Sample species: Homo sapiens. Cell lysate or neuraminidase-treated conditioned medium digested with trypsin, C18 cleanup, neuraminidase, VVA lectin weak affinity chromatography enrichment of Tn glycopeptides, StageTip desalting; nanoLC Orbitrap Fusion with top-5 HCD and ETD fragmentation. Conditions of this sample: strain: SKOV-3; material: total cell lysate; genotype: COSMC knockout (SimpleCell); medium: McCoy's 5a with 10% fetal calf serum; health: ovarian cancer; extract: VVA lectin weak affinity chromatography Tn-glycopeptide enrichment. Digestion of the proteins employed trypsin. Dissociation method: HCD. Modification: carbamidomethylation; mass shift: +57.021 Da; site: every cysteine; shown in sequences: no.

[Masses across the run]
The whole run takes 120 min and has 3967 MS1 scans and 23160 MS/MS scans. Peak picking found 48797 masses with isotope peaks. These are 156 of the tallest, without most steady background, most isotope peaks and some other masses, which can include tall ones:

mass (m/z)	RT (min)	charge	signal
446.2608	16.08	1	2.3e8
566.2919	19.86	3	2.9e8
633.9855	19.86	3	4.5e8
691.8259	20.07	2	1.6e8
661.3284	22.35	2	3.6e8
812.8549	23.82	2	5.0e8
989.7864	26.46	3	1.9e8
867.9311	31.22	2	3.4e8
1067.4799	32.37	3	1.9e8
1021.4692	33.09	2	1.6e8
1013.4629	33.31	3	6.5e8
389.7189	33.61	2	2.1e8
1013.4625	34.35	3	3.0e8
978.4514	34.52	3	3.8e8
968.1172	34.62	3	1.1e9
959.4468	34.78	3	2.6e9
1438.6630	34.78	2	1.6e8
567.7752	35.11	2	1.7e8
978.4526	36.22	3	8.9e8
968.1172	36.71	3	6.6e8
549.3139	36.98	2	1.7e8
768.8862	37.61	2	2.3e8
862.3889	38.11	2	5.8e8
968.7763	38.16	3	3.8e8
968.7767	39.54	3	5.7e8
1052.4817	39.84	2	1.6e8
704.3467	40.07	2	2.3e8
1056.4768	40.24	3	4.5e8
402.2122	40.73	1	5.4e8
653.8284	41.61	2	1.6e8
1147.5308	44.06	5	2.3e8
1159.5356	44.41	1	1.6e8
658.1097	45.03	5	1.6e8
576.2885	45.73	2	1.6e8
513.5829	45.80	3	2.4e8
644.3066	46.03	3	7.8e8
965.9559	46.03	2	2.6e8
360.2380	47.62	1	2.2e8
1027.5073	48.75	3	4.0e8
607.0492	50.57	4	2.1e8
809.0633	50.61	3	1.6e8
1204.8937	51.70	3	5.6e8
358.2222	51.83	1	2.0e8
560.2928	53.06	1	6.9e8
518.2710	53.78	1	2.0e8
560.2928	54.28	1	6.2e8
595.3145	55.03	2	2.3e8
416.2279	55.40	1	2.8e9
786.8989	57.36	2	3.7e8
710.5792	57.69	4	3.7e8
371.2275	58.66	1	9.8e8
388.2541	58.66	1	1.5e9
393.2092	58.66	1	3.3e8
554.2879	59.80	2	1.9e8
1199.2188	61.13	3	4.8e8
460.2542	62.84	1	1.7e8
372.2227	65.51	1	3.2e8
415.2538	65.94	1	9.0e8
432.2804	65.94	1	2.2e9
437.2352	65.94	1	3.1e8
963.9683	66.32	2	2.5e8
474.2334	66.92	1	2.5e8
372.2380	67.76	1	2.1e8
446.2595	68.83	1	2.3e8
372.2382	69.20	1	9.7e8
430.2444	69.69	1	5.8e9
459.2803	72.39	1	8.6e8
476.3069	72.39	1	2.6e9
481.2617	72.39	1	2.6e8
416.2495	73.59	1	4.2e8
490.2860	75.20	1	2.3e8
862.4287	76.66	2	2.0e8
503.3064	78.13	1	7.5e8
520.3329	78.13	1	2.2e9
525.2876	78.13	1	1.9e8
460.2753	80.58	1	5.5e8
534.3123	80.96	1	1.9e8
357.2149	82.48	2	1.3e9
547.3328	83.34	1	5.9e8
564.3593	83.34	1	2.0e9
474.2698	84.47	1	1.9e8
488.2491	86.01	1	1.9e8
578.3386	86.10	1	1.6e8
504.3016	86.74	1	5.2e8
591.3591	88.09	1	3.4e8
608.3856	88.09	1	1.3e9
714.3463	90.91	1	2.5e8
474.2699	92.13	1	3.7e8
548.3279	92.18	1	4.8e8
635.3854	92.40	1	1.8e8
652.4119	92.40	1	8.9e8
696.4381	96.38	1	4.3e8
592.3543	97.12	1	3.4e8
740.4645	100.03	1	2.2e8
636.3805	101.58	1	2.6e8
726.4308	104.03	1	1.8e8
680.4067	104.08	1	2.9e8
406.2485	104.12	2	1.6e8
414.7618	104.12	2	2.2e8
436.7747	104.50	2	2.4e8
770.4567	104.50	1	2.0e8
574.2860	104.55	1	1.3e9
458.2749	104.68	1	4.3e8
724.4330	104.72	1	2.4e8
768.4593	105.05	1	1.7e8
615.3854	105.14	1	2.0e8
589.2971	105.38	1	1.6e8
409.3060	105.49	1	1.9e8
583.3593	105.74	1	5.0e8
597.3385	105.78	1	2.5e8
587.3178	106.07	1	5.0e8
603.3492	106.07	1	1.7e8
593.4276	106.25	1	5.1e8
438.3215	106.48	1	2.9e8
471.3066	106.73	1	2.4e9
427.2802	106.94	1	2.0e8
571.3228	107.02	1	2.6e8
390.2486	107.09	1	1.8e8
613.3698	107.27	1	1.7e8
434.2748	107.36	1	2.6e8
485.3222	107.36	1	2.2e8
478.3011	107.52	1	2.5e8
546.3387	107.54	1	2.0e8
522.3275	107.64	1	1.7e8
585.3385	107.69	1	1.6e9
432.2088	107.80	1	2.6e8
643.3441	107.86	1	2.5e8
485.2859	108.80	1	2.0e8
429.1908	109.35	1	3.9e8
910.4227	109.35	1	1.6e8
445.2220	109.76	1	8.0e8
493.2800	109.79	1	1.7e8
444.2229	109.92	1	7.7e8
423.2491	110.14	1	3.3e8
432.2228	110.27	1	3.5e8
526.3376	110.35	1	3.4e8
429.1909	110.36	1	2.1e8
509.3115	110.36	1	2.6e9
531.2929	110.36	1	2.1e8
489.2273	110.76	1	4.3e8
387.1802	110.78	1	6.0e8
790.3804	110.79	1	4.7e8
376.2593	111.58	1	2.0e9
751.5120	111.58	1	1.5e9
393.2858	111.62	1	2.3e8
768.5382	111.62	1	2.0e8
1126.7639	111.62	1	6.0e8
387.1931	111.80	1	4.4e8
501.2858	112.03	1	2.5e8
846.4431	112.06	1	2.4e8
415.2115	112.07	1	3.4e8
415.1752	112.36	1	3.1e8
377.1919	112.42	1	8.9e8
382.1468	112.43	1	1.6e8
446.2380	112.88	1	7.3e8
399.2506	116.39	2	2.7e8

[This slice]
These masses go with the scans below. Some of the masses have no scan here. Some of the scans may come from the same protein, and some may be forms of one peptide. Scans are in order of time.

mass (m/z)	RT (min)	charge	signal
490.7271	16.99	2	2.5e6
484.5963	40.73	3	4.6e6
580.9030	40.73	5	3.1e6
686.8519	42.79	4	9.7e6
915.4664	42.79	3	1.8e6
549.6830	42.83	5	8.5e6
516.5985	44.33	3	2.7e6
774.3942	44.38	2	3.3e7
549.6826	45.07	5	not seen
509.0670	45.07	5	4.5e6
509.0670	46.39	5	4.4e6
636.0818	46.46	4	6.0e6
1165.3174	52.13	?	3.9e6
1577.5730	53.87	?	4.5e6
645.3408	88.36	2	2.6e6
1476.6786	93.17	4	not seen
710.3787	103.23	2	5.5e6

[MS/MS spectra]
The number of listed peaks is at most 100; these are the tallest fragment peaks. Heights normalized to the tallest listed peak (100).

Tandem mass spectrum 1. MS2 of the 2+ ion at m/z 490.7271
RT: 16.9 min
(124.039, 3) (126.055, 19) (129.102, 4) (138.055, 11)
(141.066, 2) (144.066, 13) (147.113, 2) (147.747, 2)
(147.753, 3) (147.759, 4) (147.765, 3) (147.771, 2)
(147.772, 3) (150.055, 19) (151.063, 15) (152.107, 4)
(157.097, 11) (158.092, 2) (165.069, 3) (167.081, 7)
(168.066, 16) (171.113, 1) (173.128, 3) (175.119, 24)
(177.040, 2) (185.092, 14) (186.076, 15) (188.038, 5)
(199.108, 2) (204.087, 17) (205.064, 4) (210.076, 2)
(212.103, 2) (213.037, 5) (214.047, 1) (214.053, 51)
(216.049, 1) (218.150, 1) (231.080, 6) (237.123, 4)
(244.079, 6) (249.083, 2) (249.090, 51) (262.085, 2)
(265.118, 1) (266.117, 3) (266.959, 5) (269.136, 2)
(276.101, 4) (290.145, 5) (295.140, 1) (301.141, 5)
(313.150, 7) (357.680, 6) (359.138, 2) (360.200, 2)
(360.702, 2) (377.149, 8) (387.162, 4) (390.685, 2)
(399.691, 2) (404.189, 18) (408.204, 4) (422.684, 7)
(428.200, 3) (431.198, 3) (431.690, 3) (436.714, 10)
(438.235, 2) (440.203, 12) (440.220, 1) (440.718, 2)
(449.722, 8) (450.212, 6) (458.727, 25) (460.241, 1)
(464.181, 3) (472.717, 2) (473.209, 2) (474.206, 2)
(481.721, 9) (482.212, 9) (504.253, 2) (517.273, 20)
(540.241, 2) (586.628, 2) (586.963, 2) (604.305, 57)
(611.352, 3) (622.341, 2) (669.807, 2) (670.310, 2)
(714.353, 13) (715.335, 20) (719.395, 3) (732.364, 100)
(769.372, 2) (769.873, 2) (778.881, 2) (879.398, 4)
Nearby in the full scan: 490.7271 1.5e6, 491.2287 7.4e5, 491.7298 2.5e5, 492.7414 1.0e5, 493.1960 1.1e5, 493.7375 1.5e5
Matches:
1) TM(+15.99)QSLNDR, probability 99%
Fragment ions:
y(6)+ 732.364
y(5)+ 604.305
b(2)+ 249.090
parent-CH4SO++ 458.727
y(1)+ 175.119
y(6)-NH3+ 715.335
y(4)+ 517.273
y(3)+ 404.189
b(2)-CH4SO+ 185.092
y(6)-H2O+ 714.353
y(7)++ 440.203
parent-NH3++ 482.212
parent-H2O++ 481.721
b(3)+ 377.149
b(3)-CH4SO+ 313.150
b(2)-H2O+ 231.080
y(6)-H2O++ 357.680
y(2)+ 290.145
y(7)+ 879.398
y(3)-NH3+ 387.162
internal M(+15.99)Q 276.101
y(7)-CH4SO++ 408.204
b(4)+ 464.181
y(7)-H2O++ 431.198
y(7)-NH3++ 431.690
y(1)-NH3+ 158.092
b(3)-H2O+ 359.138

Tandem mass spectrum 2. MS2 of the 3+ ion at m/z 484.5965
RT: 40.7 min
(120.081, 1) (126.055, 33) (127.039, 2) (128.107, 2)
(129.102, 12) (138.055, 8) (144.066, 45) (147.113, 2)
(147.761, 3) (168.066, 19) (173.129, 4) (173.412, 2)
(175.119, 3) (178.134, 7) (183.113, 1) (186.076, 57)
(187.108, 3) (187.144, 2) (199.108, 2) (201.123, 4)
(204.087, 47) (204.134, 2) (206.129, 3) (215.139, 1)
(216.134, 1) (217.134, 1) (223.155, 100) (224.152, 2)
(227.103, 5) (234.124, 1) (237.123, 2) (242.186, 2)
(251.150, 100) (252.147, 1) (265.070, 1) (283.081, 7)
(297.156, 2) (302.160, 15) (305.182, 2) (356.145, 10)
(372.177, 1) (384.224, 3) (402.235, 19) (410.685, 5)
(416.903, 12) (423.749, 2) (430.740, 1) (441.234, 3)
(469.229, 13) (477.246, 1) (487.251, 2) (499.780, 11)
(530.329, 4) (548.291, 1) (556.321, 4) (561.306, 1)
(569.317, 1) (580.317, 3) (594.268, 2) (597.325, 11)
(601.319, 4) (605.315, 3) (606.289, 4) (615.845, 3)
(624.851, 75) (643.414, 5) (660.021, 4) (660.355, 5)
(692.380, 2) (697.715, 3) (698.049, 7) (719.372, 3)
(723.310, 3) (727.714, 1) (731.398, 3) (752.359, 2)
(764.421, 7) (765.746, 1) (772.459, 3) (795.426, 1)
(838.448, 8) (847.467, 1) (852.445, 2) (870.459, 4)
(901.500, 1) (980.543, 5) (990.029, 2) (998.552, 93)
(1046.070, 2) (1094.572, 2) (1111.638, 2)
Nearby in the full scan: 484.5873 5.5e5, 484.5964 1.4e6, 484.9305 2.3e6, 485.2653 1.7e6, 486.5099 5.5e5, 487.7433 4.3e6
Matches:
1) HIPEELKPT(+203.08)GK, probability 90%
Fragment ions:
b(2)+ 251.150
a(2)+ 223.155
y(9)+ 998.552
Y0++ 624.851
HexNAc-H2O 186.076
HexNAc 204.087
HexNAc fragment 144.066
y(4)+ 402.235
HexNAc-2H2O 168.066
internal IPEE 469.229
Y0+++ 416.903
y(1)-H2O+ 129.102
internal PEELK 597.325
y(9)++ 499.780
internal PEE 356.145
HexNAc fragment 138.055
y(6)+ 643.414
internal PE 227.103
y(9)-H2O+ 980.543
b(5)+ 606.289
y(10)++ 556.321
y(5)+ 530.329
b(6)+ 719.372
y(2)-NH3+ 187.108
y(7)+ 772.459
y(4)-H2O+ 384.224
internal PT 199.108
y(2)+ 204.134
y(1)+ 147.113
internal LK 242.186
y(10)+ 1111.638
y(3)+ 305.182
b(7)+ 847.467
y(8)+ 901.500
b(4)+ 477.246
internal EEL 372.177

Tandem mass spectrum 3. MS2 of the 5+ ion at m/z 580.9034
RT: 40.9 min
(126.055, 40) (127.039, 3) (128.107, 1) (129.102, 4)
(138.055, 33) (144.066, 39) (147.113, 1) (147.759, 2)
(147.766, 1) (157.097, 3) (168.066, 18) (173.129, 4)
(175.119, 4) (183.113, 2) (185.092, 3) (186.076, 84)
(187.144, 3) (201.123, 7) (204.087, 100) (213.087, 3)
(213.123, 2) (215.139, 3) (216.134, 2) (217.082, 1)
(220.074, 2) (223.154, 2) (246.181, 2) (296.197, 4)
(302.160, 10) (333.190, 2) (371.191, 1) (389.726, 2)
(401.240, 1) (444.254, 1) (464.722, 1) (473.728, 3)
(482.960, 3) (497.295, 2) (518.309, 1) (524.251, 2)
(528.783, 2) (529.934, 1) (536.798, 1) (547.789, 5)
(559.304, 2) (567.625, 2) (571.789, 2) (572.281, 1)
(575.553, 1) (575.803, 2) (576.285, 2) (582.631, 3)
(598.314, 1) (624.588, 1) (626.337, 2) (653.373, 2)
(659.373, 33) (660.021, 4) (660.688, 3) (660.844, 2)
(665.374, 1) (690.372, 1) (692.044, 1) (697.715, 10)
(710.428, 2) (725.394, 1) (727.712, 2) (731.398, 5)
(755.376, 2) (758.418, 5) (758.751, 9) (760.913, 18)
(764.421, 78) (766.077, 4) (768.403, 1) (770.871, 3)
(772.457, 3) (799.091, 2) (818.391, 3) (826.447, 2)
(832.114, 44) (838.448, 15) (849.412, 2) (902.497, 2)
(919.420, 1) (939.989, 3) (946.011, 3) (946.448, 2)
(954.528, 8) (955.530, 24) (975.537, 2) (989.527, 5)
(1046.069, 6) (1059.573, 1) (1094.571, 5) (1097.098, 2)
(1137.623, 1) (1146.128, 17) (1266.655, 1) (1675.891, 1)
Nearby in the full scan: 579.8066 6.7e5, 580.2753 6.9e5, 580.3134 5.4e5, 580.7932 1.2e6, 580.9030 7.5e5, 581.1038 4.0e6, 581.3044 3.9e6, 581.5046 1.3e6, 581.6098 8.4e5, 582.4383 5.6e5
Matches:
1) VTLSSKPQALATPNKEEHGKR, carrying O-linked sugar of composition HexNAc3 (+609.238 Da) at an undetermined site, probability 90%
Fragment ions:
HexNAc 204.087
HexNAc-H2O 186.076
Y0+++ 764.421
Y1+++ 832.114
HexNAc fragment 144.066
HexNAc fragment 138.055
HexNAc-2H2O 168.066
Y0++ 1146.128
y(15)++ 838.448
y(19)+++ 697.715
b(2)+ 201.123
y(19)++ 1046.069
y(20)+++ 731.398
y(18)++ 989.527
y(9)++ 547.789
y(9)+ 1094.571
a(2)+ 173.129
y(1)+ 175.119
y(18)+++ 660.021
b(3)-H2O+ 296.197
internal TL 215.139
y(17)++ 946.011
internal TL-CO 187.144
y(4)+ 497.295
y(16)++ 902.497
b(2)-H2O+ 183.113
internal SK 216.134
y(5)+ 626.337
y(15)+++ 559.304
y(6)+ 755.376
y(15)+ 1675.891
b(4)+ 401.240
y(10)++ 598.314
y(12)++ 690.372
y(11)+ 1266.655

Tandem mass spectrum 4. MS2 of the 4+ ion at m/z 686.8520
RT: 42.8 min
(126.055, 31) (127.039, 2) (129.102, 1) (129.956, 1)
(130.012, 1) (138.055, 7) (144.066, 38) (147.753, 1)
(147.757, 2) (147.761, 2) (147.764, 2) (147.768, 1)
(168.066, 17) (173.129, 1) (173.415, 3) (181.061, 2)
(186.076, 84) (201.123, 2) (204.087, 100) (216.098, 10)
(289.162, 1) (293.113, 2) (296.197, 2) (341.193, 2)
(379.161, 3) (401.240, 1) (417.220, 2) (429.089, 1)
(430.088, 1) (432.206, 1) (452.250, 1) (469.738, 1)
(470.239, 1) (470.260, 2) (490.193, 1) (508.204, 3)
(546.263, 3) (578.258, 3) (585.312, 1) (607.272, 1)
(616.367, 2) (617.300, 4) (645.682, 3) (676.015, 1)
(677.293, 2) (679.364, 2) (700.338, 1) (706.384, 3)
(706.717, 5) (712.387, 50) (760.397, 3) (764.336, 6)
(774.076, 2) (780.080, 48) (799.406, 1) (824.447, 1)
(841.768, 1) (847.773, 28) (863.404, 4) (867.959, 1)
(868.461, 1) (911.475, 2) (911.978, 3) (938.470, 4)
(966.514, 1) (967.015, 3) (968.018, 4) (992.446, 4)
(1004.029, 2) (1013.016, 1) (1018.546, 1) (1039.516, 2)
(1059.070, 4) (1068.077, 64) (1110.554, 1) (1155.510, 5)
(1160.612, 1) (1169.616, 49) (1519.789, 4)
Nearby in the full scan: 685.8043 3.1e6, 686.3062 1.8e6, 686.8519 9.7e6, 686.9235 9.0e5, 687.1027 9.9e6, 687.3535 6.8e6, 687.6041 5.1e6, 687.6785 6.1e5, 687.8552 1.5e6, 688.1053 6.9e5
Matches:
1) VTLSSKPQALATPNKEEHGK, carrying O-linked sugar of composition HexNAc3 (+609.238 Da) at an undetermined site, probability 90%
Fragment ions:
HexNAc 204.087
HexNAc-H2O 186.076
Y0++ 1068.077
Y0+++ 712.387
Y1++ 1169.616
Y1+++ 780.080
HexNAc fragment 144.066
HexNAc-2H2O 168.066
HexNAc fragment 138.055
y(8)+ 938.470
y(18)++ 968.018
y(14)+ 1519.789
y(14)++ 760.397
y(17)++ M+1 911.978
y(18)+++ 645.682
b(18)++ M+1 967.015
y(17)++ 911.475
y(19)+++ 679.364
b(6)+ 616.367
b(5)-H2O+ 470.260
y(3)+ 341.193
b(3)-H2O+ 296.197
b(2)+ 201.123
y(9)+ 1039.516
y(16)++ M+1 868.461
b(18)++ 966.514
y(19)++ 1018.546
a(2)+ 173.129
y(4)+ 470.239
y(15)++ 824.447
y(16)++ 867.959
y(8)++ 469.738
Y1++++ 585.312
y(10)+ 1110.554
y(1)-H2O+ 129.102
b(4)+ 401.240

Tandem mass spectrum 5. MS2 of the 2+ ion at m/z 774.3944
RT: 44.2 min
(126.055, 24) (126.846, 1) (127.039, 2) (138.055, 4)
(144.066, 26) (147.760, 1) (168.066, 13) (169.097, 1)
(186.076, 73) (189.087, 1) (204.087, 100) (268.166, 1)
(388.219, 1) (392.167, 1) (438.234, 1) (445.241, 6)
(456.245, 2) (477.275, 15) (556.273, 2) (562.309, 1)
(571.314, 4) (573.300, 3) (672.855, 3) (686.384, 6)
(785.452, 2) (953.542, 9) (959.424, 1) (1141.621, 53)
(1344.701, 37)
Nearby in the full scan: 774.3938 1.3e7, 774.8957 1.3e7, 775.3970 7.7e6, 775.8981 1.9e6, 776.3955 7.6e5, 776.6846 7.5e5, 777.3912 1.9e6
Matches:
1) S(+203.08)T(+203.08)PAVIQGPSGK, probability 40%
Fragment ions:
y(10)++ 477.275
y(10)+ 953.542
y(5)+ 445.241
y(7)+ 686.384
y(6)+ 573.300
y(6)-NH3+ 556.273
y(8)+ 785.452
y(4)+ 388.219

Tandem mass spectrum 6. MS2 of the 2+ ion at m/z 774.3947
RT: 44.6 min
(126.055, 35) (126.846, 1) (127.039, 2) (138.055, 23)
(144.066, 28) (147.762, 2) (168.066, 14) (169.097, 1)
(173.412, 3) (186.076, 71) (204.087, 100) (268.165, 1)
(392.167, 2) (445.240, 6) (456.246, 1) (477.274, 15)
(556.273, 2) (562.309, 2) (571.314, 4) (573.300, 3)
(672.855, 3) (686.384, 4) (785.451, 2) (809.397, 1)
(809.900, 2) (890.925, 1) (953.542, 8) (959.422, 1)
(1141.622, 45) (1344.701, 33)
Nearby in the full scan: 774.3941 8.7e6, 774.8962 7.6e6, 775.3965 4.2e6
Matches:
1) STPAVIQGPSGK + O-linked sugar of composition HexNAc2 (+406.159 Da) (site open), probability 90%
Fragment ions:
HexNAc 204.087
HexNAc-H2O 186.076
Y0+ 1141.622
Y1+ 1344.701
HexNAc fragment 144.066
HexNAc fragment 138.055
y(10)++ 477.274
HexNAc-2H2O 168.066
y(10)+ 953.542
y(5)+ 445.240
y(7)+ 686.384
Y0++ 571.314
Y1++ 672.855
y(6)+ 573.300
y(6)-NH3+ 556.273
y(8)+ 785.451
internal PA 169.097
internal PAV 268.165
b(5)+ 456.246

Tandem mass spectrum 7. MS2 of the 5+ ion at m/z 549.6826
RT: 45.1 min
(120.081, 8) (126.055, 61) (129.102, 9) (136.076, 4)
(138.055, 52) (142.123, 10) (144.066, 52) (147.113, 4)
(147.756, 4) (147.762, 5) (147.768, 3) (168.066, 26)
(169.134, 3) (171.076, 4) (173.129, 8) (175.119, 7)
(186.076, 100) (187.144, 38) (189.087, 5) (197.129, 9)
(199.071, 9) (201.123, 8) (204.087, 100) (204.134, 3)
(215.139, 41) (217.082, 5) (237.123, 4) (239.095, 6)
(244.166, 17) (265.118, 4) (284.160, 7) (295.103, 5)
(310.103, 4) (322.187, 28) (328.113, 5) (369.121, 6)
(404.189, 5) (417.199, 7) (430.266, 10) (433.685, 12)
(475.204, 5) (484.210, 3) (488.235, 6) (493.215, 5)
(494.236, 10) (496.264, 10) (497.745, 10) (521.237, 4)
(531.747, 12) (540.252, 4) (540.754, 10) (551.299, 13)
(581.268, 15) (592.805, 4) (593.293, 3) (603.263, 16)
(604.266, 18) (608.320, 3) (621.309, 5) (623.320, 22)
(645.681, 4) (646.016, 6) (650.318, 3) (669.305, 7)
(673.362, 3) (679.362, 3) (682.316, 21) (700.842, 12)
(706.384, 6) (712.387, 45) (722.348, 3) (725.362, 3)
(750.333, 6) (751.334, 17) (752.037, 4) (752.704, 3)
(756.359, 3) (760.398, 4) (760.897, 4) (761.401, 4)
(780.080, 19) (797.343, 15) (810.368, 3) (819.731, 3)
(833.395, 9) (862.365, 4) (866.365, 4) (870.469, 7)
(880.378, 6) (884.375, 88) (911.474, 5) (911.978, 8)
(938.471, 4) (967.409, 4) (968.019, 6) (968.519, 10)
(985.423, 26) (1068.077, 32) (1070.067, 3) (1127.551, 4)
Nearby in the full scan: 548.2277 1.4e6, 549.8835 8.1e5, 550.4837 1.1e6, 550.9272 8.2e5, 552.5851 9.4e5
Matches: not identified

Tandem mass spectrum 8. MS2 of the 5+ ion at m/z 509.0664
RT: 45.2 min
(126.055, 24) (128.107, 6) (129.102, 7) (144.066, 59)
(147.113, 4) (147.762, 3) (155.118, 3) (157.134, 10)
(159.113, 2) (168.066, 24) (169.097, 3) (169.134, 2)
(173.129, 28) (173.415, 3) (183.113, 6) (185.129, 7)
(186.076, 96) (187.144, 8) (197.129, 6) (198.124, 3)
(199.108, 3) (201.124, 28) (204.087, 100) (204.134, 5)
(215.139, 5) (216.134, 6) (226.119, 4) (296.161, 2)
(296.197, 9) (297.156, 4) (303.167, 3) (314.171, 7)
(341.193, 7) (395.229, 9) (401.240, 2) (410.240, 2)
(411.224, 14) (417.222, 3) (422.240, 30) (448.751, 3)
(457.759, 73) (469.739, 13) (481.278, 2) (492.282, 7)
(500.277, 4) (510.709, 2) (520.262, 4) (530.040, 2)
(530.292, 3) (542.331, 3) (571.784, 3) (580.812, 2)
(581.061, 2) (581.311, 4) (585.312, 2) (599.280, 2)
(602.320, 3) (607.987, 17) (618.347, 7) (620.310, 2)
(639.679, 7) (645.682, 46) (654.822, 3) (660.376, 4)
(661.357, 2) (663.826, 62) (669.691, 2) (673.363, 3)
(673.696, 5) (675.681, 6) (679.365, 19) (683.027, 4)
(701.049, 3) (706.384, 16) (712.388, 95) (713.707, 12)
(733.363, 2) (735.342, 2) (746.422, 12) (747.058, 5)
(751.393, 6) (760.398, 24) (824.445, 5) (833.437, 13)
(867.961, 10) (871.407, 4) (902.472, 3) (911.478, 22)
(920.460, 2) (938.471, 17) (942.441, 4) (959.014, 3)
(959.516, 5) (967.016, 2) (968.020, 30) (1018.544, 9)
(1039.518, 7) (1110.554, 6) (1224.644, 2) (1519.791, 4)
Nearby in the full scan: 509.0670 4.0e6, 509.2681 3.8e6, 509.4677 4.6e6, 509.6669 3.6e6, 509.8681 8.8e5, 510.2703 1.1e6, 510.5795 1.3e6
Matches: not identified

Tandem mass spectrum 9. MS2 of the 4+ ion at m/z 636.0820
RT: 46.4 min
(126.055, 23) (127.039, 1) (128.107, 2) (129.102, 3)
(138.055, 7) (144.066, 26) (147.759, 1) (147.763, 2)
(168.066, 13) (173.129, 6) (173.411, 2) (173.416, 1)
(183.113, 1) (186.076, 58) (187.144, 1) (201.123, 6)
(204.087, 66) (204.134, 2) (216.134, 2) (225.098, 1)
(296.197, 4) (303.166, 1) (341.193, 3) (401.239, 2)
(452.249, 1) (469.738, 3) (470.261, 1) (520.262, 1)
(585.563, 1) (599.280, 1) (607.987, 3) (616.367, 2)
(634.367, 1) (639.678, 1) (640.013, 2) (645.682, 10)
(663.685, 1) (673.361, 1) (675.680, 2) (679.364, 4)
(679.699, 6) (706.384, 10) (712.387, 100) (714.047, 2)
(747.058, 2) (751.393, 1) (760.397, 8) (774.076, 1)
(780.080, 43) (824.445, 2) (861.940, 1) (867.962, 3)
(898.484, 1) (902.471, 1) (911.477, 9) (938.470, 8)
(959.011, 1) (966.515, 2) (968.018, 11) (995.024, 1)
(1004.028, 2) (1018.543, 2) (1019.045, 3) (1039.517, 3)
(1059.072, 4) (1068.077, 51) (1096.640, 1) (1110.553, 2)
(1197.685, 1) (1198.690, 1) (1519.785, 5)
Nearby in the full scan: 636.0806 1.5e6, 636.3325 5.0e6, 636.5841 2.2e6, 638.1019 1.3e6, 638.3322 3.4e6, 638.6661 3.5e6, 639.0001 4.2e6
Matches:
1) VTLSSKPQALATPNKEEHGK and O-linked sugar of composition HexNAc2 (+406.159 Da), position not fixed by the fragments, probability 90%
Fragment ions:
Y0+++ 712.387
HexNAc 204.087
HexNAc-H2O 186.076
Y0++ 1068.077
Y1+++ 780.080
HexNAc fragment 144.066
HexNAc-2H2O 168.066
y(18)++ 968.018
y(18)+++ 645.682
y(17)++ 911.477
y(14)++ 760.397
y(8)+ 938.470
HexNAc fragment 138.055
y(19)+++ M+1 679.699
b(2)+ 201.123
a(2)+ 173.129
y(14)+ 1519.785
y(19)+++ 679.364
b(3)-H2O+ 296.197
y(19)++ M+1 1019.045
y(17)+++ 607.987
y(3)+ 341.193
y(8)++ 469.738
y(9)+ 1039.517
y(16)++ 867.962
y(1)-H2O+ 129.102
y(19)++ 1018.543
b(18)++ 966.515
y(10)+ 1110.553
y(15)++ 824.445
internal SK 216.134
b(6)+ 616.367
y(2)+ 204.134
b(4)+ 401.239
y(17)-H2O++ 902.471
b(19)++ 995.024
b(12)+ M+1 1198.690
y(9)++ 520.262
b(5)-H2O+ 470.261
b(11)+ 1096.640
b(12)+ 1197.685
y(5)+ 599.280
internal SSK 303.166
y(18)-H2O++ 959.011
b(19)+++ 663.685
b(2)-H2O+ 183.113
y(14)-H2O++ 751.393

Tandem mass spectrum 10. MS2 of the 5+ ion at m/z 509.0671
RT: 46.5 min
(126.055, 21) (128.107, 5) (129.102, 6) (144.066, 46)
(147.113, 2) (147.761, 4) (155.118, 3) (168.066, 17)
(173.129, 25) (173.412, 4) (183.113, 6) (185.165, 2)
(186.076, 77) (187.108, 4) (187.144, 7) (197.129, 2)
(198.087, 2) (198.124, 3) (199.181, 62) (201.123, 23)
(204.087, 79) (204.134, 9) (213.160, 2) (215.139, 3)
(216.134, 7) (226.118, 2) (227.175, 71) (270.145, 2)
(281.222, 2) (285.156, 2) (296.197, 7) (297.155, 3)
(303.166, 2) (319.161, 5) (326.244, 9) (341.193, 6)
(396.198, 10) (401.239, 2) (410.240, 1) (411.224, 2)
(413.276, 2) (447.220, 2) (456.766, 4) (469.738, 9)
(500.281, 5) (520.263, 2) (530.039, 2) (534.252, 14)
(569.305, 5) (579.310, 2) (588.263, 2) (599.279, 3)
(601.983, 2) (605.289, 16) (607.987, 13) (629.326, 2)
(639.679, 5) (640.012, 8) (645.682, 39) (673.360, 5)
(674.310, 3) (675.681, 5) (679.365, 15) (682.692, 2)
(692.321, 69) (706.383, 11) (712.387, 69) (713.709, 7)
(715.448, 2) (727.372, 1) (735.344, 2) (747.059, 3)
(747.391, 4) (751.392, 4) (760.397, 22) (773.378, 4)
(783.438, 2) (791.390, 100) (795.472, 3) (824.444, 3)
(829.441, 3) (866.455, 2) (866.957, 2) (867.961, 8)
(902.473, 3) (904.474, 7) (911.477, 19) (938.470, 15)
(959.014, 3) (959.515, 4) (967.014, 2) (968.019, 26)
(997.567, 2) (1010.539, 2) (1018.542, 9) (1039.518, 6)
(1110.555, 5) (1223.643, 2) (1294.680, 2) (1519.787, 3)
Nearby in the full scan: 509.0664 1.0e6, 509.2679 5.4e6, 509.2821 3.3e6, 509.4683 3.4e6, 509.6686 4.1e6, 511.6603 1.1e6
Matches: not identified

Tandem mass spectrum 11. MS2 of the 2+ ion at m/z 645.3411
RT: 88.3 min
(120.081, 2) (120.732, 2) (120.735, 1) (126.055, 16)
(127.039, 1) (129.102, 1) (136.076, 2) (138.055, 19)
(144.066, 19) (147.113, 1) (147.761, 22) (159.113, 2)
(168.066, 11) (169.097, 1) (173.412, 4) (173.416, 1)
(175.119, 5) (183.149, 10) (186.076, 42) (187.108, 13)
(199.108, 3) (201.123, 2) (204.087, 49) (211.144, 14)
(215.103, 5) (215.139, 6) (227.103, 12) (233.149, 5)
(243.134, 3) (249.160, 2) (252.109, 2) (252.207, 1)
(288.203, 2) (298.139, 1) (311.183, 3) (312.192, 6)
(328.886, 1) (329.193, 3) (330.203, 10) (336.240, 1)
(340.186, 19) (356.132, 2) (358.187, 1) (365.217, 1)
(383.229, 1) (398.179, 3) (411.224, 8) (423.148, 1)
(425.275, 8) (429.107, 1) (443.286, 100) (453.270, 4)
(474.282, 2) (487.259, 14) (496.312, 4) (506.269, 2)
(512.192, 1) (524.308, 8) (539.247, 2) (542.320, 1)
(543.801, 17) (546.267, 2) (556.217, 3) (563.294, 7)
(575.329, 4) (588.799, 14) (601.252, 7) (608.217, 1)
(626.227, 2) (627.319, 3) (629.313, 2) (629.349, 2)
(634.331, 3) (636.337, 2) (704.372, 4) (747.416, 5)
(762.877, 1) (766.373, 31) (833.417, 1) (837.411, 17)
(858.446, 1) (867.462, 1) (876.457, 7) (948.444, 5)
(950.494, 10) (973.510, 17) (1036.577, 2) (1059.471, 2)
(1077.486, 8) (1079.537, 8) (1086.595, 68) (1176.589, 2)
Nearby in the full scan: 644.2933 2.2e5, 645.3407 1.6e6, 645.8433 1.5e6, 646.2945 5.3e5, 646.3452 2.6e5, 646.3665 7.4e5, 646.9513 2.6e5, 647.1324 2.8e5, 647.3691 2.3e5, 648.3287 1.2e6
Matches:
1) LPELAPS(+203.08)GFR, probability 90%
Fragment ions:
Y0+ 1086.595
HexNAc 204.087
HexNAc-H2O 186.076
HexNAc fragment 144.066
b(3)+ 340.186
HexNAc fragment 138.055
y(9)+ 973.510
Y0++ 543.801
b(2)+ 211.144
y(9)++ 487.259
internal PE 227.103
HexNAc-2H2O 168.066
a(2)+ 183.149
b(5)+ 524.308
a(4)+ 425.275
internal PELA 411.224
y(5)+ 563.294
y(8)+ 876.457
a(3)+ 312.192
internal EL-CO 215.139
y(1)+ 175.119
y(7)+ 747.416
a(5)+ 496.312
b(4)+ 453.270
internal EL 243.134
y(6)+ 634.331
internal PE-CO 199.108
y(5)-NH3+ 546.267
imm(F) 120.081
y(8)-H2O+ 858.446
internal AP 169.097

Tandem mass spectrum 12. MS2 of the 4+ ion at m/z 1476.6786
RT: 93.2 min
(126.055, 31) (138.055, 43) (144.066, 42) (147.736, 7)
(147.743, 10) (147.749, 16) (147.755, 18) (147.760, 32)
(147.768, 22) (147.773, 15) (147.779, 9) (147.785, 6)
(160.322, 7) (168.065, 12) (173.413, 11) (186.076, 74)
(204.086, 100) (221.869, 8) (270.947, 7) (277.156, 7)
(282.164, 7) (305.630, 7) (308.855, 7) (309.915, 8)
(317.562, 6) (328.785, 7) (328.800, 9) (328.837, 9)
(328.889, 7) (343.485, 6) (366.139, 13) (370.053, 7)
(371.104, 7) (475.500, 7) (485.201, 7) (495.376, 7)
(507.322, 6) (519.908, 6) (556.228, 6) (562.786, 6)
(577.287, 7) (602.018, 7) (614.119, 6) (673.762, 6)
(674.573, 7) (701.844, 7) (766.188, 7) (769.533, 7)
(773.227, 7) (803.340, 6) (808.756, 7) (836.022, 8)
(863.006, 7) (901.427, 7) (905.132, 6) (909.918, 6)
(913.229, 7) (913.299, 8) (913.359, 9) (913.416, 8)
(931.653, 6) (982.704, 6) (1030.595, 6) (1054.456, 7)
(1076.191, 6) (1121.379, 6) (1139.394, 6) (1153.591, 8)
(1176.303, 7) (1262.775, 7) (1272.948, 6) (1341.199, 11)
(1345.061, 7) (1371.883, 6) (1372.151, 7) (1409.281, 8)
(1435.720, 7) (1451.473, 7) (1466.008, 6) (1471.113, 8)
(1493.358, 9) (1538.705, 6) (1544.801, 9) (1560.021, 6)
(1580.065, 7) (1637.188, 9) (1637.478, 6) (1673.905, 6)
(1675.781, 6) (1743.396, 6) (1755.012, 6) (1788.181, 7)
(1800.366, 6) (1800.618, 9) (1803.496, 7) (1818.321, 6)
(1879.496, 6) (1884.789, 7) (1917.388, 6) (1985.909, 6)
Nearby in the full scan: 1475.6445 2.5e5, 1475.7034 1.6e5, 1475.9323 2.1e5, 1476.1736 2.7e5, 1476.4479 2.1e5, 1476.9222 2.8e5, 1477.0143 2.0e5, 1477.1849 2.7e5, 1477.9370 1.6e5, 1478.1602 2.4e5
Matches: unassigned

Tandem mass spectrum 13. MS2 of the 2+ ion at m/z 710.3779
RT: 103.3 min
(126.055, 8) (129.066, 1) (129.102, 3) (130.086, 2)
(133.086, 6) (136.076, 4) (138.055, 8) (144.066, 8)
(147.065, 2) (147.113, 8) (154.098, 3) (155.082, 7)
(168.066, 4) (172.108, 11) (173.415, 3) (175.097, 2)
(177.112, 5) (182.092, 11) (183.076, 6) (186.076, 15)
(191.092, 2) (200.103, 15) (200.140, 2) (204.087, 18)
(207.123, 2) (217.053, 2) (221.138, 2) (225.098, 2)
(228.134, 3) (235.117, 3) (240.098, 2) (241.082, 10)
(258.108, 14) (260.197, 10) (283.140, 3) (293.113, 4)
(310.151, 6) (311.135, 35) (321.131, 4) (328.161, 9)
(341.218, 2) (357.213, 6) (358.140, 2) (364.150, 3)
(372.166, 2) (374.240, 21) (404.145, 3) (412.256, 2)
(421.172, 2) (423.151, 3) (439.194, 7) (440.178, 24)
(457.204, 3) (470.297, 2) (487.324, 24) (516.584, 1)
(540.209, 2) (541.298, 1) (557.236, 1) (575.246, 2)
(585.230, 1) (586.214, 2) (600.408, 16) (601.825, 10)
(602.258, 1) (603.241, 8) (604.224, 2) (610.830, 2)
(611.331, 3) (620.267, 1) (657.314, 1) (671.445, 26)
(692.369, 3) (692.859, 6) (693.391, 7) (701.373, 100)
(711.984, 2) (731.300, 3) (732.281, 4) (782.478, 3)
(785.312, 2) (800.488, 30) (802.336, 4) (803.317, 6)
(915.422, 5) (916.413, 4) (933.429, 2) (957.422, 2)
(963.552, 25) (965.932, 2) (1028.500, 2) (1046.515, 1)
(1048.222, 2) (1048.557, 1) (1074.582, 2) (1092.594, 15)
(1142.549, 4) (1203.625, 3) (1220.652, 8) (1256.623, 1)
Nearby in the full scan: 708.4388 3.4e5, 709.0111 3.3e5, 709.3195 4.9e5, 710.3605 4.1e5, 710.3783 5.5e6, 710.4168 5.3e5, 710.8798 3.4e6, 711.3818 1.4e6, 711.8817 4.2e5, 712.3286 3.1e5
Matches:
1) QAQEYEALLNIK, probability 99%
Fragment ions:
parent-H2O++ 701.373
b(3)-NH3+ 311.135
y(7)+ 800.488
y(6)+ 671.445
y(8)+ 963.552
b(4)-NH3+ 440.178
y(4)+ 487.324
y(3)+ 374.240
y(5)+ 600.408
b(2)+ 200.103
y(9)+ 1092.594
internal QE 258.108
b(2)-H2O+ 182.092
a(2)+ 172.108
y(10)-H2O++ 601.825
y(2)+ 260.197
b(3)+ 328.161
b(5)-NH3+ 603.241
y(1)+ 147.113
y(10)+ 1220.652
b(4)-H2O+ 439.194
b(2)-NH3+ 183.076
b(7)-NH3+ 803.317
b(3)-H2O+ 310.151
y(3)-NH3+ 357.213
b(8)-H2O+ 915.422
internal EY 293.113
b(6)-NH3+ 732.281
b(10)-H2O+ 1142.549
b(7)-H2O+ 802.336
b(8)-NH3+ 916.413
imm(Y) 136.076
b(4)+ 457.204
y(10)-NH3+ 1203.625
y(7)-H2O+ 782.478
internal YEA 364.150
internal LN 228.134
y(10)++ M+1 611.331
b(6)-H2O+ 731.300
y(1)-H2O+ 129.102
y(4)-NH3+ 470.297
b(9)-H2O+ 1028.500
internal LN-CO 200.140
y(1)-NH3+ 130.086
y(10)++ 610.830
b(8)+ 933.429
internal QEY 421.172
internal LLN 341.218
internal ALLN 412.256
internal QE-H2O 240.098
y(9)-H2O+ 1074.582
b(5)-H2O+ 602.258
b(5)+ 620.267
b(9)+ 1046.515
b(11)-NH3+ 1256.623

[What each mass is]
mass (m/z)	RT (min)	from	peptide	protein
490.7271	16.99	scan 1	TM(+15.99)QSLNDR	KRT18 (or a close relative)
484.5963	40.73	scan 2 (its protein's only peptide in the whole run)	HIPEELKPT(+203.08)GK	CHST10 (rests on one peptide)
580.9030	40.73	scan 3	VTLSSKPQALATPNKEEHGKR + O-linked sugar of composition HexNAc3 (+609.238 Da) (site open)	HBEGF
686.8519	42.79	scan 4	VTLSSKPQALATPNKEEHGK and O-linked sugar of composition HexNAc3 (+609.238 Da), position not fixed by the fragments	HBEGF
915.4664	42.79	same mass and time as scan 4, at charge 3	VTLSSKPQALATPNKEEHGK with O-linked sugar of composition HexNAc3 (+609.238 Da) (unlocalised)	HBEGF
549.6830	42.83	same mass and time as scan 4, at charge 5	VTLSSKPQALATPNKEEHGK + O-linked sugar of composition HexNAc3 (+609.238 Da) (site open)	HBEGF
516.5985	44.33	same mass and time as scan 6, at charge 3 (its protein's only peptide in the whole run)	STPAVIQGPSGK with O-linked sugar of composition HexNAc2 (+406.159 Da); the site is not settled	GPR108 (rests on one peptide)
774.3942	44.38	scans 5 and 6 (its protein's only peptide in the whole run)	STPAVIQGPSGK plus O-linked sugar of composition HexNAc2 (+406.159 Da), site not determined	GPR108 (rests on one peptide)
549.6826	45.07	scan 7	unknown	-
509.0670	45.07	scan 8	unknown	-
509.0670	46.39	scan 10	unknown	-
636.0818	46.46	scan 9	VTLSSKPQALATPNKEEHGK and O-linked sugar of composition HexNAc2 (+406.159 Da), position not fixed by the fragments	HBEGF
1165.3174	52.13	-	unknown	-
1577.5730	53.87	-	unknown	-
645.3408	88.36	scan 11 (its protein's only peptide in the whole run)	LPELAPS(+203.08)GFR	TSKU (rests on one peptide)
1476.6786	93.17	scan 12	unknown	-
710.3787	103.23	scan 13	QAQEYEALLNIK	KRT18 (or a close relative)

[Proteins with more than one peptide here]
- Scans 1 and 13: 2 peptides of Keratin, type I cytoskeletal 18 (KRT18, P05783). These scans cover residues 83-90 and 359-370 of its 430 residues. 1 of the peptides could also come from a close relative.
- Scans 3, 4 and 9: 2 peptides of Proheparin-binding EGF-like growth factor (HBEGF, Q99075). These scans cover residues 74-94 of its 208 residues.